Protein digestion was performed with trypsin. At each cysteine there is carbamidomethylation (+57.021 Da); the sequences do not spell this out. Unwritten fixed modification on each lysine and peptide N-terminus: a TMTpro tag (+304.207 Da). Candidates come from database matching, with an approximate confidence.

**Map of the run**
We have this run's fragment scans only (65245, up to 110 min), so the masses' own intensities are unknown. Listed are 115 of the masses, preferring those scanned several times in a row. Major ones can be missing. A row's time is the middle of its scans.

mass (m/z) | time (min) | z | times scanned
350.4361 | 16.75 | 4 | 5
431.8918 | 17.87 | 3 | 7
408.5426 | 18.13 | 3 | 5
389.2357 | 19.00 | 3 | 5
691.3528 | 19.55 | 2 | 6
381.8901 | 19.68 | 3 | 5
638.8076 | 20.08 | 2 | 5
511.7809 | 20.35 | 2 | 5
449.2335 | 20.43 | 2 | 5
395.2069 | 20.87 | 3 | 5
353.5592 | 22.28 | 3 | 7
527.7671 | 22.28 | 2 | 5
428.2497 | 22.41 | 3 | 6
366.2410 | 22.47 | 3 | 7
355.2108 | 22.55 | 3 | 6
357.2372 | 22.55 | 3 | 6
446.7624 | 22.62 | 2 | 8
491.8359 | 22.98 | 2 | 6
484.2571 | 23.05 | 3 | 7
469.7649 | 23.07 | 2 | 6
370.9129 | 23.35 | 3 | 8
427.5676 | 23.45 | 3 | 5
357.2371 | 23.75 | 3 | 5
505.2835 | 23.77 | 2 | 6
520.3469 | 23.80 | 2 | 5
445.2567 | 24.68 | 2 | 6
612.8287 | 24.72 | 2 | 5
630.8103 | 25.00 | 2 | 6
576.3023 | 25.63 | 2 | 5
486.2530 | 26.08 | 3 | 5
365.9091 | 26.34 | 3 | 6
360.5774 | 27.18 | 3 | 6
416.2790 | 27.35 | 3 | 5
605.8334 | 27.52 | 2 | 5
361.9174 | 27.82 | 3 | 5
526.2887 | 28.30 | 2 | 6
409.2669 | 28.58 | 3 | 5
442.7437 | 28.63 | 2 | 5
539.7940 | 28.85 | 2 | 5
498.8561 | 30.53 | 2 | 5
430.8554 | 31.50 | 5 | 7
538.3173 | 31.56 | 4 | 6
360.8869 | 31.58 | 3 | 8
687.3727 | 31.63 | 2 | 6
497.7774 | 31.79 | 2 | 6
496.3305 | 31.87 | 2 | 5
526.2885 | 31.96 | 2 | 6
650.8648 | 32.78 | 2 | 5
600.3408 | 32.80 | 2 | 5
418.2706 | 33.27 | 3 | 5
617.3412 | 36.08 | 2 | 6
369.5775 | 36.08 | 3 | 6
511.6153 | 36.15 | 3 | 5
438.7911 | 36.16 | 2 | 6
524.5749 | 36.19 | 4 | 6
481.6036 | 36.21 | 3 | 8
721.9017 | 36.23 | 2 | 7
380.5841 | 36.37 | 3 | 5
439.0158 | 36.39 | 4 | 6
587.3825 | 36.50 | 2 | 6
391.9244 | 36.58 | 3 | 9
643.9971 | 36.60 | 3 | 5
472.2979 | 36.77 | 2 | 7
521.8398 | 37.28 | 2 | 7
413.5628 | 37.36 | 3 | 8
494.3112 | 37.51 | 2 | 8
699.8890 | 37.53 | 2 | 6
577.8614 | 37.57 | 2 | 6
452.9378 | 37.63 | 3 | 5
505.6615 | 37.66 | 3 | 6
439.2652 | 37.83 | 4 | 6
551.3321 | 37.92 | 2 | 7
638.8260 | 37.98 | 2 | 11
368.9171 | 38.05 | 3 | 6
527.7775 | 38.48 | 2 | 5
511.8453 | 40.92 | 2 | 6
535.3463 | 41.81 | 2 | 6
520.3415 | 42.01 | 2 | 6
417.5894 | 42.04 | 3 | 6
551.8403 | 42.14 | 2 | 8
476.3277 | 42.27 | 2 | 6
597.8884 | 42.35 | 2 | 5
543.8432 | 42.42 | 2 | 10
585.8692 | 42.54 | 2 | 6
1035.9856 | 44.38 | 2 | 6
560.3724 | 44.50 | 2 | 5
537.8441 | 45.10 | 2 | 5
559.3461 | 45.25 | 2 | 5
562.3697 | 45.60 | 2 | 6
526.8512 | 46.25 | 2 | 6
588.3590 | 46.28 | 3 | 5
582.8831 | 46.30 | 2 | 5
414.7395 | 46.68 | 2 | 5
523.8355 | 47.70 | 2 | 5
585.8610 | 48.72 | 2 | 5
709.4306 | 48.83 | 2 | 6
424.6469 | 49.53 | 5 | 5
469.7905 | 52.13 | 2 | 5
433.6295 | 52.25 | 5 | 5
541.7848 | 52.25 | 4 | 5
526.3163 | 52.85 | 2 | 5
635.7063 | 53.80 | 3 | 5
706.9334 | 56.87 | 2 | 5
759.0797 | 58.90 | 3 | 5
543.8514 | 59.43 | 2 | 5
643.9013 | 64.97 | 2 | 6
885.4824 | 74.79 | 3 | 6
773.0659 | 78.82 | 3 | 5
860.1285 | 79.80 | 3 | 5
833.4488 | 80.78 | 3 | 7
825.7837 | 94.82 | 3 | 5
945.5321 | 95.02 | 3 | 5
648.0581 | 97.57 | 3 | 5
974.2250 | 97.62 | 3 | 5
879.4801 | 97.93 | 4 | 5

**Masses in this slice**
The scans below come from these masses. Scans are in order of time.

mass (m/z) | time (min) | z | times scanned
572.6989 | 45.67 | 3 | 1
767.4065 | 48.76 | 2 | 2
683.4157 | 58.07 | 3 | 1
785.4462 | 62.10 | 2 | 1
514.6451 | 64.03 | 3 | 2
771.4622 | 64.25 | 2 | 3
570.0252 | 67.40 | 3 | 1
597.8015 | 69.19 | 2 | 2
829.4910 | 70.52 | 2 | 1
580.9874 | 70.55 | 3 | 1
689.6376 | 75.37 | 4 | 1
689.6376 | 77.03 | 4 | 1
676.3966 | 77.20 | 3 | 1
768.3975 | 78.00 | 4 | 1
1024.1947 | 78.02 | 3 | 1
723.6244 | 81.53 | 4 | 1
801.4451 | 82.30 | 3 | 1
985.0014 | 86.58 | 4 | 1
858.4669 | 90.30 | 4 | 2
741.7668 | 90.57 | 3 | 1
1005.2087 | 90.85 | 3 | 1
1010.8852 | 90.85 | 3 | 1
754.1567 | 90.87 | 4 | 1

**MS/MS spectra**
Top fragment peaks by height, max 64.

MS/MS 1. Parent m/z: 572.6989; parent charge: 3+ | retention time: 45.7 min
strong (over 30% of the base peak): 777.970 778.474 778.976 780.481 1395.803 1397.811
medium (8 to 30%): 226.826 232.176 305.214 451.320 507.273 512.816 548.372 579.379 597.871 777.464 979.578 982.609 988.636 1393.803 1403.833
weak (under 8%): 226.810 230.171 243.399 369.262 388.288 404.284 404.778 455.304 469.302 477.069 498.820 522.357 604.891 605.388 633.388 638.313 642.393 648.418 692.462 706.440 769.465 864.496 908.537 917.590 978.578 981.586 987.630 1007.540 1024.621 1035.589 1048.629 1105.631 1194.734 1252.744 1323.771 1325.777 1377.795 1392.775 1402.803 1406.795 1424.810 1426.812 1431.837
Interpretation: KAESLGAK
Confidence: 90%
What each peak is: tag ion 305.214, b1^2 369.262, b2^2 404.778, y1 451.320, b3^2 469.302, b4^2 512.816, y2 522.357, y3 579.379, b6^2 597.871, b7^2 633.388, y4 692.462, y6 908.537, y7 979.578, b4 1024.621, b6 1194.734

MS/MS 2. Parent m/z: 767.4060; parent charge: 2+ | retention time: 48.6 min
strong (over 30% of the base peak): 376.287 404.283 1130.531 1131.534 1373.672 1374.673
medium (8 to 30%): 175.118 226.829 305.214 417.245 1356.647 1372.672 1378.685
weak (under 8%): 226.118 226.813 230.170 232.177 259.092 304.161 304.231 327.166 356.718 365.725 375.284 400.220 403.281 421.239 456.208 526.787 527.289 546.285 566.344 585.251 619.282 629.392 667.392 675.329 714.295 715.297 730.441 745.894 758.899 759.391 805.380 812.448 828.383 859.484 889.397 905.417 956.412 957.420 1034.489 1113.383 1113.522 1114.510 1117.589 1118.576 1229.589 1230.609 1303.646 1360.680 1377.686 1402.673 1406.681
Interpretation: VPQTEEELER
Confidence: 99%
What each peak is: y1 175.118, y2 304.161, tag ion 305.214, PQT internal 327.166, a1 376.287, y3-NH3 400.220, b1 404.283, y3 417.245, PQTE internal 456.208, y4 546.285, PQTEE internal 585.251, b3 629.392, y5 675.329, PQTEEE internal 714.295, b4 730.441, precursor-NH3^2 758.899, b5 859.484, y7 905.417, y9 1130.531

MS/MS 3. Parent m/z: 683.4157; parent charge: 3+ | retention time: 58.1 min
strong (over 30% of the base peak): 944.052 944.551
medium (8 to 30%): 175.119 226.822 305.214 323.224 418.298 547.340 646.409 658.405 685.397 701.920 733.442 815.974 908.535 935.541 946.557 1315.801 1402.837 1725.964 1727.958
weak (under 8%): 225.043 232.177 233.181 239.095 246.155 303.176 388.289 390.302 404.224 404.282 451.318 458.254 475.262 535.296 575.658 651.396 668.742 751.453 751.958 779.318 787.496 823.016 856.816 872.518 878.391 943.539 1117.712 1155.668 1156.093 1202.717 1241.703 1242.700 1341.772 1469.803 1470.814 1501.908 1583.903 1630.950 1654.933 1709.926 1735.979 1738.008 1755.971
Interpretation: IQ(+0.98)VSPTKPLATQR
Confidence: 99%
What each peak is: y1 175.119, y2 303.176, tag ion 305.214, a1 390.302, y3 404.224, b1 418.298, y4 475.262, b2 547.340, b3 646.409, y9^2 658.405, y6 685.397, y10^2 701.920, b4 733.442, y11^2 751.453, y11^2 13C 751.958, b9^2 787.496, y12^2 815.974, b10^2 823.016, y7 1117.712, y9 1315.801, y10 1402.837, y11 1501.908, y12 1630.950

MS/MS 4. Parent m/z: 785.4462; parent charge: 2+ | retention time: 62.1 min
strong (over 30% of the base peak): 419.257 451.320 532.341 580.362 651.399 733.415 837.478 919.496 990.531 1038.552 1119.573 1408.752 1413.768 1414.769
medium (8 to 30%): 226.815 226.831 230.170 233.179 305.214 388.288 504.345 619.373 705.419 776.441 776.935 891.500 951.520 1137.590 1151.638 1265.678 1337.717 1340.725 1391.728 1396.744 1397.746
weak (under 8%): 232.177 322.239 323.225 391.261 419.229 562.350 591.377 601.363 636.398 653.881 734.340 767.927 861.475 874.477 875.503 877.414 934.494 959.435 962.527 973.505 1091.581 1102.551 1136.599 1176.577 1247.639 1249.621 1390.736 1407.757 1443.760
Interpretation: NLSNWAEK
Confidence: 99%
What each peak is: tag ion 305.214, a1 391.261, b1 419.257, y1 451.320, a2 504.345, b2 532.341, y2-H2O 562.350, y2 580.362, a3 591.377, b3-H2O 601.363, b3 619.373, y3 651.399, a4 705.419, b4 733.415, precursor-H2O^2 776.441, precursor-NH3^2 776.935, y4 837.478, a5 891.500, b5 919.496, y5-NH3 934.494, y5 951.520, b6-NH3 973.505, b6 990.531, y6 1038.552, a7 1091.581, b7-NH3 1102.551, b7 1119.573, y7 1151.638

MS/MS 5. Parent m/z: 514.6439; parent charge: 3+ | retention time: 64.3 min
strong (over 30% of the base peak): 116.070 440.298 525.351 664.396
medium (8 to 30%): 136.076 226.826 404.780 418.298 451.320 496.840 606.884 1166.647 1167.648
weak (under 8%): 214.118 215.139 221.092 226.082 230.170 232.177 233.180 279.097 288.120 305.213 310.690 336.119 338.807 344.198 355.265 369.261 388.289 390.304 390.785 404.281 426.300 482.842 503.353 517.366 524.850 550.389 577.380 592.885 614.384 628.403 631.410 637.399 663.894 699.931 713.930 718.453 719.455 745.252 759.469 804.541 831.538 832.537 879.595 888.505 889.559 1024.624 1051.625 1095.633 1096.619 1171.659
Interpretation: KAALGYDVP
Confidence: 99%
What each peak is: y1 116.070, imm. Y 136.076, y2 215.139, GY internal 221.092, YD internal 279.097, tag ion 305.213, GYD internal 336.119, b1^2 369.261, b2^2 404.780, b3^2 440.298, b4^2 496.840, b5^2 525.351, b6^2 606.884, b7^2 664.396, b8^2 713.930, b3 879.595

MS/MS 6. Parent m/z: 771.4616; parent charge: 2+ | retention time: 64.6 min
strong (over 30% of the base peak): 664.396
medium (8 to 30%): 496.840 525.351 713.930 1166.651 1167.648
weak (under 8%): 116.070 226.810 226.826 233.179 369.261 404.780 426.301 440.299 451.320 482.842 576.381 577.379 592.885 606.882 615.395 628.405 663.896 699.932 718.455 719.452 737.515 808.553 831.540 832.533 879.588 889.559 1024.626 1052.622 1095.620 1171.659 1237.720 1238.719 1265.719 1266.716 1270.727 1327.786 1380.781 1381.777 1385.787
The same neutral mass as scan 5, at another charge and at about the same time. Recurring here: scan 5's b3, b4^2, b5^2, b6^2, b7^2, b8^2 and y1.
Interpretation: KAALGYDVP
Confidence: 99%
What each peak is: y1 116.070, b4^2 496.840, b5^2 525.351, b6^2 606.882, b7^2 664.396, b8^2 713.930, b1 737.515, b2 808.553, b3 879.588, b7 1327.786

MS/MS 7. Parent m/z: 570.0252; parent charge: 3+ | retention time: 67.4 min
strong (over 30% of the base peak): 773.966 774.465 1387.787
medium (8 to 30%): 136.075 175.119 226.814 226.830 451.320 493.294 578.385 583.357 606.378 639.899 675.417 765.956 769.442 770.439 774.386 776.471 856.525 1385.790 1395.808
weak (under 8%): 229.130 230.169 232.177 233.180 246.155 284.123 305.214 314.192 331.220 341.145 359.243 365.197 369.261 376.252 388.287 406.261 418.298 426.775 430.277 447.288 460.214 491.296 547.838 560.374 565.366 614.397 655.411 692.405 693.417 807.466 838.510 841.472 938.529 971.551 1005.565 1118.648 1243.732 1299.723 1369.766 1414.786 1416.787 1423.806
Interpretation: KDELALALAR
Confidence: 99%
What each peak is: y1 175.119, y2-NH3 229.130, y2 246.155, tag ion 305.214, y3 359.243, b1^2 369.261, b2^2 426.775, y4 430.277, b3^2 491.296, b4^2 547.838, b5^2 583.357, y6 614.397, b6^2 639.899, b7^2 675.417, y8-H2O 838.510, y8 856.525, y9 971.551

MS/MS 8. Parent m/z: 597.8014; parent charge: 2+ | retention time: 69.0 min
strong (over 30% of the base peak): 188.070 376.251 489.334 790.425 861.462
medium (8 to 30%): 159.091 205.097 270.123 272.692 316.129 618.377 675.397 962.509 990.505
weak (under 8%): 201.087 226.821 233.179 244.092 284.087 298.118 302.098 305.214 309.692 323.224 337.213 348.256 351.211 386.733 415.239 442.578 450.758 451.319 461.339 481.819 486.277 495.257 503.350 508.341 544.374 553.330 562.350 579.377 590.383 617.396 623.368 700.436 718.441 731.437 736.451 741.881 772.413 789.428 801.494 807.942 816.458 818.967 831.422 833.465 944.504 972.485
Interpretation: ALEGDAEW
Confidence: 99%
What each peak is: imm. W 159.091, AE internal 201.087, y1 205.097, GDA internal 244.092, EGD-H2O internal 284.087, EGD internal 302.098, tag ion 305.214, y2-H2O 316.129, a1 348.256, b1 376.251, a2 461.339, b2 489.334, a3 590.383, b3 618.377, b4 675.397, b5-H2O 772.413, b5 790.425, a6 833.465, b6 861.462, a7 962.509, b7-H2O 972.485, b7 990.505

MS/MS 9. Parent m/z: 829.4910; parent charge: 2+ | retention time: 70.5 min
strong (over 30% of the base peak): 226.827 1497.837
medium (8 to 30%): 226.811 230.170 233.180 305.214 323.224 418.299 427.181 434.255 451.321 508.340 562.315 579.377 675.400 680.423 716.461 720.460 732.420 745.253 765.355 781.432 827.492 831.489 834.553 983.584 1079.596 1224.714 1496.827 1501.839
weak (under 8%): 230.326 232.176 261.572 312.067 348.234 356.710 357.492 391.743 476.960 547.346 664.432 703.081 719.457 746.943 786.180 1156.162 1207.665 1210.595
Interpretation: EGAIGVFTAGK
Confidence: 99%
What each peak is: tag ion 305.214, b1 434.255, y1 451.321, y2 508.340, b3 562.315, y3 579.377, b4 675.400, y4 680.423, b5 732.420, y5 827.492, b6 831.489, y7 983.584, b8 1079.596, b10 1207.665, y10 1224.714

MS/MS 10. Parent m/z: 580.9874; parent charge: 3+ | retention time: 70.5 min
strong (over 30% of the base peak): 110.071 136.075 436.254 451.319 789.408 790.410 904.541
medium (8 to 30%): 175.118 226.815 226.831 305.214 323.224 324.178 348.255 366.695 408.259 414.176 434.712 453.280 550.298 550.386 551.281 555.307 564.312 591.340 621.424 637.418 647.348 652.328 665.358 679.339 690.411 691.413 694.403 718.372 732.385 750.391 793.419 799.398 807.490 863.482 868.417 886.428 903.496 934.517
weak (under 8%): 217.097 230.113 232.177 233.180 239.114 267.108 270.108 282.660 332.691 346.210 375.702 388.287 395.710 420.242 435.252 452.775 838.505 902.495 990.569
Interpretation: DMTFSYAAVK
Confidence: 99%
What each peak is: imm. Y 136.075, tag ion 305.214, b1 420.242, y1 451.319, y2 550.386, b2 551.281, y3 621.424, b3 652.328, b4 799.398, y5-NH3 838.505, b5-H2O 868.417, b5 886.428
Further peaks fit a co-eluting peptide: MQTQVLFEHPLNEK, charge 4, m/z 581.32; its peaks: b2 564.312, b3 665.358, y3 694.403, b4 793.419, y4 807.490, y5 904.541

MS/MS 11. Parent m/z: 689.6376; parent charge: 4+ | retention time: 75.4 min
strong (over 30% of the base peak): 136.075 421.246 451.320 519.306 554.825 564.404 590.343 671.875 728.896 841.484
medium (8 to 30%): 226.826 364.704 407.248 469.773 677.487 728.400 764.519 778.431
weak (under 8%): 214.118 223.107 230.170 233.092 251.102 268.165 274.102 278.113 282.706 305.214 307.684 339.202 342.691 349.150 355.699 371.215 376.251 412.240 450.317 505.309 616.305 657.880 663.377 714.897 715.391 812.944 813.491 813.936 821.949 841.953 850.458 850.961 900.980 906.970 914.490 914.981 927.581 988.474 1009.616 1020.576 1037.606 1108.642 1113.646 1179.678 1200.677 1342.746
Interpretation: AHTNLPVAAYNVSGEYSLIK
Confidence: 99%
What each peak is: imm. Y 136.075, NV internal 214.118, YS-CO internal 223.107, YS-H2O internal 233.092, YS internal 251.102, PVA internal 268.165, SGE internal 274.102, YN internal 278.113, y2^2 282.706, tag ion 305.214, b3^2 307.684, PVAA internal 339.202, AYN internal 349.150, b4-H2O^2 355.699, b4^2 364.704, b1 376.251, b5-H2O^2 412.240, b5^2 421.246, y1 451.320, b6^2 469.773, b7^2 519.306, b8^2 554.825, y2 564.404, b9^2 590.343, PVAAYN internal 616.305, b10^2 671.875, y3 677.487, b4 728.400, b11^2 728.896, y4 764.519, b12^2 778.431, b13-H2O^2 812.944, a5 813.491, b13^2 821.949, b5 841.484, b14^2 850.458, y13-H2O^2 850.961, y14-NH3^2 900.980, b15^2 914.981, y5 927.581, a7 1009.616, b7-NH3 1020.576, b7 1037.606, b8 1108.642, y7 1113.646, b9 1179.678, y8 1200.677, b10 1342.746

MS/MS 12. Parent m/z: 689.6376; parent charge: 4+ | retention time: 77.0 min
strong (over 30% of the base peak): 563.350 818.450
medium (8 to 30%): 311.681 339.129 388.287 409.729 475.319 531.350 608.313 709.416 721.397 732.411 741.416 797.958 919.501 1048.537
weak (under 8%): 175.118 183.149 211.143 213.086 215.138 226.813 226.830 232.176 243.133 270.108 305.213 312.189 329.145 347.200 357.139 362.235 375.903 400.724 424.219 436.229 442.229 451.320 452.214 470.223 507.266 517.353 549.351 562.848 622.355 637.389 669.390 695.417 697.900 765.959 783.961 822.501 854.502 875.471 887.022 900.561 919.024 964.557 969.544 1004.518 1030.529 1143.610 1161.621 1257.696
Interpretation: GLM(+15.99)AKPDGSIIETPITANFR
Confidence: 99%
What each peak is: y1 175.118, PI-CO internal 183.149, PI internal 211.143, PD internal 213.086, IT internal 215.138, IE internal 243.133, PDG internal 270.108, tag ion 305.213, TPI internal 312.189, PDGS internal 357.139, b1 362.235, y7-H2O^2 400.724, y7^2 409.729, y3 436.229, PDGSI internal 470.223, b2 475.319, y4 507.266, b5^2 563.350, y5 608.313, b3 622.355, b7^2 669.390, b8^2 697.900, y6 721.397, b9-H2O^2 732.411, b9^2 741.416, b10^2 797.958, y7 818.450, b11^2 854.502, b12^2 919.024, y8 919.501, b13^2 969.544, y9-H2O 1030.529, y9 1048.537, y10-H2O 1143.610, y10 1161.621

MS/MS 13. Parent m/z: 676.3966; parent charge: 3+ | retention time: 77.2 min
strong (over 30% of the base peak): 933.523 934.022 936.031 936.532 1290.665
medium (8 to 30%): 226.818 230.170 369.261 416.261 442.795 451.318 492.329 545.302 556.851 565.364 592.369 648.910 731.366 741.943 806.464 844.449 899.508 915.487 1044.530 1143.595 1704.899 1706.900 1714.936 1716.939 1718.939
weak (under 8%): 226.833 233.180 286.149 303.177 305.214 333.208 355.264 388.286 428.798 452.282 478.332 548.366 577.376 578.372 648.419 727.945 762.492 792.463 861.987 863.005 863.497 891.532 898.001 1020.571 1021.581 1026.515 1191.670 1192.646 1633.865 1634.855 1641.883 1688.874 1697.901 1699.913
Interpretation: KFVEALGEELQR
Confidence: 99%
What each peak is: y2-NH3 286.149, y2 303.177, tag ion 305.214, b1^2 369.261, y3 416.261, b2^2 442.795, b3^2 492.329, y4 545.302, b4^2 556.851, b5^2 592.369, b6^2 648.910, y6 731.366, b8^2 741.943, b9^2 806.464, y7 844.449, b10^2 863.005, y8 915.487, y9-H2O 1026.515, y9 1044.530, y10 1143.595, y11 1290.665

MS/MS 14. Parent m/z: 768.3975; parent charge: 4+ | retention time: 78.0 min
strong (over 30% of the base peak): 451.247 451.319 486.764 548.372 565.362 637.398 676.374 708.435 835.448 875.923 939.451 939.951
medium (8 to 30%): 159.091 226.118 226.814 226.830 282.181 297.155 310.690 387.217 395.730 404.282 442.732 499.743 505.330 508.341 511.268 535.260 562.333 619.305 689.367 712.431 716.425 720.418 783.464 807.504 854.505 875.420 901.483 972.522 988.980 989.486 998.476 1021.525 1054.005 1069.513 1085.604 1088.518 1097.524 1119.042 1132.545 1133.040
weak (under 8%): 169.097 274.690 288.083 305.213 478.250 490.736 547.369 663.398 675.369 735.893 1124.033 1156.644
Interpretation: VTPNMSTWRPCDQVESAVAWK
Confidence: 99%
What each peak is: imm. W 159.091, tag ion 305.213, y2-NH3^2 310.690, b1 404.282, y1 451.319, b2 505.330, y2 637.398, b9^2 689.367, y3 708.435, b4 716.425, y4 807.504, b12^2 875.420, b12^2 13C 875.923, b13^2 939.451, b13^2 13C 939.951, b14^2 988.980, b14^2 13C 989.486, b16-NH3^2 1088.518, b17-NH3^2 1124.033, b17^2 1132.545, b17^2 13C 1133.040
Further peaks fit a co-eluting peptide: ATGTSEM(+15.99)APALVAAFGGK, charge 3, m/z 768.42; its peaks: y2 508.341, y3 565.362, y4 712.431, y5 783.464, y6 854.505, b7 998.476, b8 1069.513

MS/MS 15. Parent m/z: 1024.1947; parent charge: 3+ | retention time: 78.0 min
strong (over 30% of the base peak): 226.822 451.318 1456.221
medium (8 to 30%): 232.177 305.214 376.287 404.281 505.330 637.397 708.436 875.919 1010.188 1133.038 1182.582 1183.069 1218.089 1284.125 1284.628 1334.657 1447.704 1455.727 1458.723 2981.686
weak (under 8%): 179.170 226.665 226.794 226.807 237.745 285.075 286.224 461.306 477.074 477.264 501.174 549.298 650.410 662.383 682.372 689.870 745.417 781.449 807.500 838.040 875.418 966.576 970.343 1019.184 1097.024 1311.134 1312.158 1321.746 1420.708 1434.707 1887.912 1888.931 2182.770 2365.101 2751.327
The same neutral mass as scan 14, in a different charge state and at about the same time. Recurring here: that scan's b1, b2, b12^2, y1, y2, y3 and y4.
Interpretation: VTPNMSTWRPCDQVESAVAWK
Confidence: 90%
What each peak is: tag ion 305.214, a1 376.287, b1 404.281, y1 451.318, PCDQ internal 501.174, b2 505.330, y2 637.397, y3 708.436, y4 807.500, b12^2 875.418, b16^2 1097.024, y9 1321.746

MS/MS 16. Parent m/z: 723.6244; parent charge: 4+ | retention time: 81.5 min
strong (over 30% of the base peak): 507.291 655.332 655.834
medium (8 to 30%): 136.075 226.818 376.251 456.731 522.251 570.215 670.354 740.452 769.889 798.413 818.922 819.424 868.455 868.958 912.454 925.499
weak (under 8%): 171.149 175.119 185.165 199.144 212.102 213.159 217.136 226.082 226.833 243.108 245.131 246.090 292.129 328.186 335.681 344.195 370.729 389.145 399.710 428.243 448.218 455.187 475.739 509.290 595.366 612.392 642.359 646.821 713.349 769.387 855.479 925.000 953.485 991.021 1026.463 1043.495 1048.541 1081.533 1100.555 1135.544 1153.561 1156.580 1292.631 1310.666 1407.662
Interpretation: AMYQNMLVVIDPNQDDQPALRR
Confidence: 99%
What each peak is: imm. Y 136.075, VV-CO internal 171.149, y1 175.119, LV-CO internal 185.165, VV internal 199.144, PN internal 212.102, LV internal 213.159, ML-CO internal 217.136, QN internal 243.108, ML internal 245.131, NM internal 246.090, YQ internal 292.129, VID internal 328.186, y6^2 370.729, b1 376.251, y7^2 428.243, DPNQ internal 455.187, b2 507.291, PNQDD internal 570.215, y5-NH3 595.366, y5 612.392, a3 642.359, y11-NH3^2 646.821, y11^2 655.332, y11^2 13C 655.834, b3 670.354, y6 740.452, y13^2 769.387, y13^2 13C 769.889, b4 798.413, y14^2 818.922, y7 855.479, y15^2 868.455, y15^2 13C 868.958, b5 912.454, y16^2 925.000, y16^2 13C 925.499, y8-NH3 953.485, b6-NH3 1026.463, b6 1043.495, y9-NH3 1081.533, b7 1156.580, y11-NH3 1292.631, y12-NH3 1407.662

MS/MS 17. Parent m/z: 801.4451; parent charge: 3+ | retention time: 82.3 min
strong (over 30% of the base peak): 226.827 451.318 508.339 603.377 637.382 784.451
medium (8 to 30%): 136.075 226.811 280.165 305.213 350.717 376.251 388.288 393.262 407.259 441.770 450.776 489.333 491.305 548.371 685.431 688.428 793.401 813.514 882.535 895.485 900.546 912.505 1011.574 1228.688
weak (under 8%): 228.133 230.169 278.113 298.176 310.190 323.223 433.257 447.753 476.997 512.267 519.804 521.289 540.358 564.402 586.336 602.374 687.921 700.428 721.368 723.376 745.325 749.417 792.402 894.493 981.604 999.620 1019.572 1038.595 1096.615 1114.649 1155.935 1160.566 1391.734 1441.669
Interpretation: ALNPLSVDGGYVQFEGK
Confidence: 99%
What each peak is: imm. Y 136.075, LN internal 228.133, GGY internal 278.113, PLS-H2O internal 280.165, PLS internal 298.176, tag ion 305.213, y3-H2O^2 310.190, b1 376.251, y5-H2O^2 447.753, y1 451.318, b2 489.333, y2 508.339, PLSVD internal 512.267, b3 603.377, y3 637.382, b4 700.428, y4 784.451, b5 813.514, b6-H2O 882.535, y5-H2O 894.493, y5-NH3 895.485, b6 900.546, y5 912.505, b7-H2O 981.604, b7 999.620, y6 1011.574, b8 1114.649, b10 1228.688, b11 1391.734

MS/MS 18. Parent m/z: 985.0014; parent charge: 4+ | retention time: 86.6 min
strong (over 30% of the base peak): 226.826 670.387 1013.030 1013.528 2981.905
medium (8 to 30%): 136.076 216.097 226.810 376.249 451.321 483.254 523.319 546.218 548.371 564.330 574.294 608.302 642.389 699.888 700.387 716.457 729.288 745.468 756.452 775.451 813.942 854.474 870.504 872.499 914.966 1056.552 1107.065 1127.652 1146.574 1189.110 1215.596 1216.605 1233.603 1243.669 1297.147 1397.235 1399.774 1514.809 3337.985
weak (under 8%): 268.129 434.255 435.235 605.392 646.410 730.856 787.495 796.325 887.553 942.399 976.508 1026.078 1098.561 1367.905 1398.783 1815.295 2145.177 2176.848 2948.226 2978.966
Interpretation: AFFPSEYSLSQYTSPVSDLDGVDYPKPYR
Confidence: 99%
What each peak is: imm. Y 136.076, b1 376.249, y3 435.235, b2 523.319, y6^2 564.330, a3 642.389, b3 670.387, y9^2 699.888, y9^2 13C 700.387, y11^2 813.942, b5 854.474, y13^2 914.966, y15^2 1013.030, y15^2 13C 1013.528, y16^2 1056.552, y17-NH3^2 1098.561, y17^2 1107.065, y6 1127.652, b7 1146.574, b8-H2O 1215.596, b8-H2O 13C 1216.605, b8 1233.603, y9 1398.783, y9 13C 1399.774

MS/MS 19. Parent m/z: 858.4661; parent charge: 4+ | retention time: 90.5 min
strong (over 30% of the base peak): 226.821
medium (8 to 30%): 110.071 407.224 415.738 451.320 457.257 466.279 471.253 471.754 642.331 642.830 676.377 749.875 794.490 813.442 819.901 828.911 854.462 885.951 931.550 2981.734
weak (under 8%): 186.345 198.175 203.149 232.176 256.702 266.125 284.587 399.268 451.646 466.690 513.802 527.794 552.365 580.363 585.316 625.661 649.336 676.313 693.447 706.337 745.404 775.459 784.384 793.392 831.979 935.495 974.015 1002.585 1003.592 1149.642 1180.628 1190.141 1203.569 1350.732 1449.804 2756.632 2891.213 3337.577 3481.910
Interpretation: ELEHQLNDSGASAIVIVSNFAHTLEK
Confidence: 99%
What each peak is: imm. H 110.071, HQ internal 266.125, b4^2 407.224, y1 451.320, y5^2 466.279, b5^2 471.253, b5^2 13C 471.754, b6^2 527.794, y2 580.363, b8^2 642.331, b8^2 13C 642.830, b3 676.377, y3 693.447, b11^2 749.875, b12-H2O^2 784.384, b12^2 793.392, y4 794.490, b4 813.442, b13-H2O^2 819.901, b13^2 828.911, y5 931.550, y6 1002.585, y20-NH3^2 1180.628, y9 1350.732, y10 1449.804

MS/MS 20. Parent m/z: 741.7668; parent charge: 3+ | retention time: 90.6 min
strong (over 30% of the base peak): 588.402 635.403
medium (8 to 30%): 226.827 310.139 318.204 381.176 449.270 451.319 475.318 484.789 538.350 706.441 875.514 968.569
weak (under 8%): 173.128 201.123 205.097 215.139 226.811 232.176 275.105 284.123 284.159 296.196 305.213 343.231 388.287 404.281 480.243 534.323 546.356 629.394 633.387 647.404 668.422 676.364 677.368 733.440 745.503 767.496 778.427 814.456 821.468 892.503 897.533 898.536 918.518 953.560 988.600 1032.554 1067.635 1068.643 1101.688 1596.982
Interpretation: QLTIDLLKEENLW
Confidence: 90%
What each peak is: y1 205.097, tag ion 305.213, b2 546.356, b3-H2O 629.394, b3 647.404, b8^2 767.496, b5 875.514, b11^2 953.560, b6 988.600, b7 1101.688
Further peaks fit a co-eluting peptide: VALPPDAVLTVTLSDASLADAPSK, charge 4, m/z 740.68; its peaks: y1 451.319, b2 475.318, y2 538.350, b3 588.402, y3 635.403, y4 706.441, y5 821.468, y6 892.503, b6 897.533, b7 968.569, b8 1067.635

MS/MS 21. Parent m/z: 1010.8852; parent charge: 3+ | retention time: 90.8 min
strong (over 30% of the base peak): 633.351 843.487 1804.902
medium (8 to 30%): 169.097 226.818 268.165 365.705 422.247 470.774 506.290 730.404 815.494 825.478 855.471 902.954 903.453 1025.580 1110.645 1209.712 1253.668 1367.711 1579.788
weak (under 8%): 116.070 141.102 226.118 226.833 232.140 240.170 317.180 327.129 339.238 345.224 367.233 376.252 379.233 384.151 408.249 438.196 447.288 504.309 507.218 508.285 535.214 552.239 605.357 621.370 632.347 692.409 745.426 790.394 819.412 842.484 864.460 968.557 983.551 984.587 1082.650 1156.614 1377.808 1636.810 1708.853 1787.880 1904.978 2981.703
Interpretation: AAGEPLPAVVP(+15.99)AGPDNPMGLYALYIGR with an M+1 precursor
Confidence: 90%
What each peak is: PA-CO internal 141.102, PA internal 169.097, AGP internal 226.118, y2 232.140, PAV internal 268.165, PDN internal 327.129, y3 345.224, PAVV internal 367.233, b1 376.252, PLPA internal 379.233, GPDN internal 384.151, b2 447.288, b3 504.309, y4 508.285, a4 605.357, y5 621.370, b4 633.351, y6 692.409, b5 730.404, y14^2 790.394, a6 815.494, b6-H2O 825.478, b6 843.487, y7 855.471, y8 968.557, y9 1025.580, a9 1082.650, b9 1110.645, y10 1156.614, b10 1209.712, y11 1253.668, y12 1367.711, y14 1579.788, y15 1636.810

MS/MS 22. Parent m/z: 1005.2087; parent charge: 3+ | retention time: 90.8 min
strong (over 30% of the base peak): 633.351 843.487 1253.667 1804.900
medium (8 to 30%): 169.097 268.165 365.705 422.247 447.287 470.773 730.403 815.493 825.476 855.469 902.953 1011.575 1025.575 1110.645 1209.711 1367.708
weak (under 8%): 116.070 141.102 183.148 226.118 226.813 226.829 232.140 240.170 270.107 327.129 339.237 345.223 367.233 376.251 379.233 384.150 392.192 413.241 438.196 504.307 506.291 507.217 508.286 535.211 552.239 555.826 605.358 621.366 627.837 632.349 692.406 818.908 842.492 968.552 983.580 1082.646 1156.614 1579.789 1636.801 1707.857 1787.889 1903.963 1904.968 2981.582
Interpretation: AAGEPLPAVVPAGPDNPMGLYALYIGR
Confidence: 99%
What each peak is: PA-CO internal 141.102, PA internal 169.097, PAG internal 226.118, y2 232.140, PAV internal 268.165, GPD internal 270.107, PDN internal 327.129, y3 345.223, PAVV internal 367.233, b1 376.251, PLPA internal 379.233, GPDN internal 384.150, PAGPD internal 438.196, b2 447.287, b3 504.307, y4 508.286, PAGPDN internal 552.239, a4 605.358, y5 621.366, b4 633.351, y6 692.406, b5 730.403, a6 815.493, y15^2 818.908, b6-H2O 825.476, b6 843.487, y7 855.469, y17^2 902.953, y8 968.552, a8 983.580, b8 1011.575, y9 1025.575, a9 1082.646, b9 1110.645, y10 1156.614, b10 1209.711, y11 1253.667, y12 1367.708, y14 1579.789, y15 1636.801, y16 1707.857, y17 1804.900, y18 1903.963, y18 13C 1904.968

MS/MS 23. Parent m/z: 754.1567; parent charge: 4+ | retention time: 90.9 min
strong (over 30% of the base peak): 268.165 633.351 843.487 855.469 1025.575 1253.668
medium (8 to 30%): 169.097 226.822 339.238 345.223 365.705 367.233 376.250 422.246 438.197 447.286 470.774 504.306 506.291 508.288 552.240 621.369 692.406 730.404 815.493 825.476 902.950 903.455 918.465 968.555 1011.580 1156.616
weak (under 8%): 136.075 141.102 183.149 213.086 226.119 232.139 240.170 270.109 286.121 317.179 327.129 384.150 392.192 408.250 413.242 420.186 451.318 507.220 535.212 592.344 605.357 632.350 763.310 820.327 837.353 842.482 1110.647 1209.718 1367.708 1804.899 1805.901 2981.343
Same neutral mass as scan 22, in a different charge state and at about the same time. The peaks in common include scan 22's y7, y8, y9, y10, y11, y12, y17 and y17^2.
Interpretation: AAGEPLPAVVPAGPDNPMGLYALYIGR
Confidence: 99%
What each peak is: imm. Y 136.075, PA-CO internal 141.102, PA internal 169.097, PD internal 213.086, PAG internal 226.119, y2 232.139, PAV internal 268.165, GPD internal 270.109, PMG internal 286.121, PDN internal 327.129, y3 345.223, PAVV internal 367.233, b1 376.250, GPDN internal 384.150, PAGPD internal 438.197, b2 447.286, b3 504.306, y4 508.288, PAGPDN internal 552.240, a4 605.357, y5 621.369, b4 633.351, y6 692.406, b5 730.404, a6 815.493, b6-H2O 825.476, b6 843.487, y7 855.469, y17^2 902.950, y17^2 13C 903.455, y8 968.555, b8 1011.580, y9 1025.575, b9 1110.647, y10 1156.616, b10 1209.718, y11 1253.668, y12 1367.708, y17 1804.899, y17 13C 1805.901

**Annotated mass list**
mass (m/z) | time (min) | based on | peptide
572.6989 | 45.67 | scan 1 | KAESLGAK
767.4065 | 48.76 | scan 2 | VPQTEEELER
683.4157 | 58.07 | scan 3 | IQ(+0.98)VSPTKPLATQR
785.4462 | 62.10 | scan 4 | NLSNWAEK
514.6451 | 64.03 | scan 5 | KAALGYDVP
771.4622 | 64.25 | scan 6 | KAALGYDVP
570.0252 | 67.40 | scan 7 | KDELALALAR
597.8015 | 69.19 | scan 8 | ALEGDAEW
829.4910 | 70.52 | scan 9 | EGAIGVFTAGK
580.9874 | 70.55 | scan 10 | DMTFSYAAVK
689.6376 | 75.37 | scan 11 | AHTNLPVAAYNVSGEYSLIK
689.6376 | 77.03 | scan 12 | GLM(+15.99)AKPDGSIIETPITANFR
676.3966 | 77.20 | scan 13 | KFVEALGEELQR
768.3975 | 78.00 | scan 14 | VTPNMSTWRPCDQVESAVAWK
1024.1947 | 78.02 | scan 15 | VTPNMSTWRPCDQVESAVAWK
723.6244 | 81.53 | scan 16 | AMYQNMLVVIDPNQDDQPALRR
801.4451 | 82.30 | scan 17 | ALNPLSVDGGYVQFEGK
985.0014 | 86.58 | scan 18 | AFFPSEYSLSQYTSPVSDLDGVDYPKPYR
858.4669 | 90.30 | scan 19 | ELEHQLNDSGASAIVIVSNFAHTLEK
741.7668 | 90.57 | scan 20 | QLTIDLLKEENLW
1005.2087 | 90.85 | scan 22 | AAGEPLPAVVPAGPDNPMGLYALYIGR
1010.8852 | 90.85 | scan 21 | AAGEPLPAVVP(+15.99)AGPDNPMGLYALYIGR with an M+1 precursor
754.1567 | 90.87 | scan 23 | AAGEPLPAVVPAGPDNPMGLYALYIGR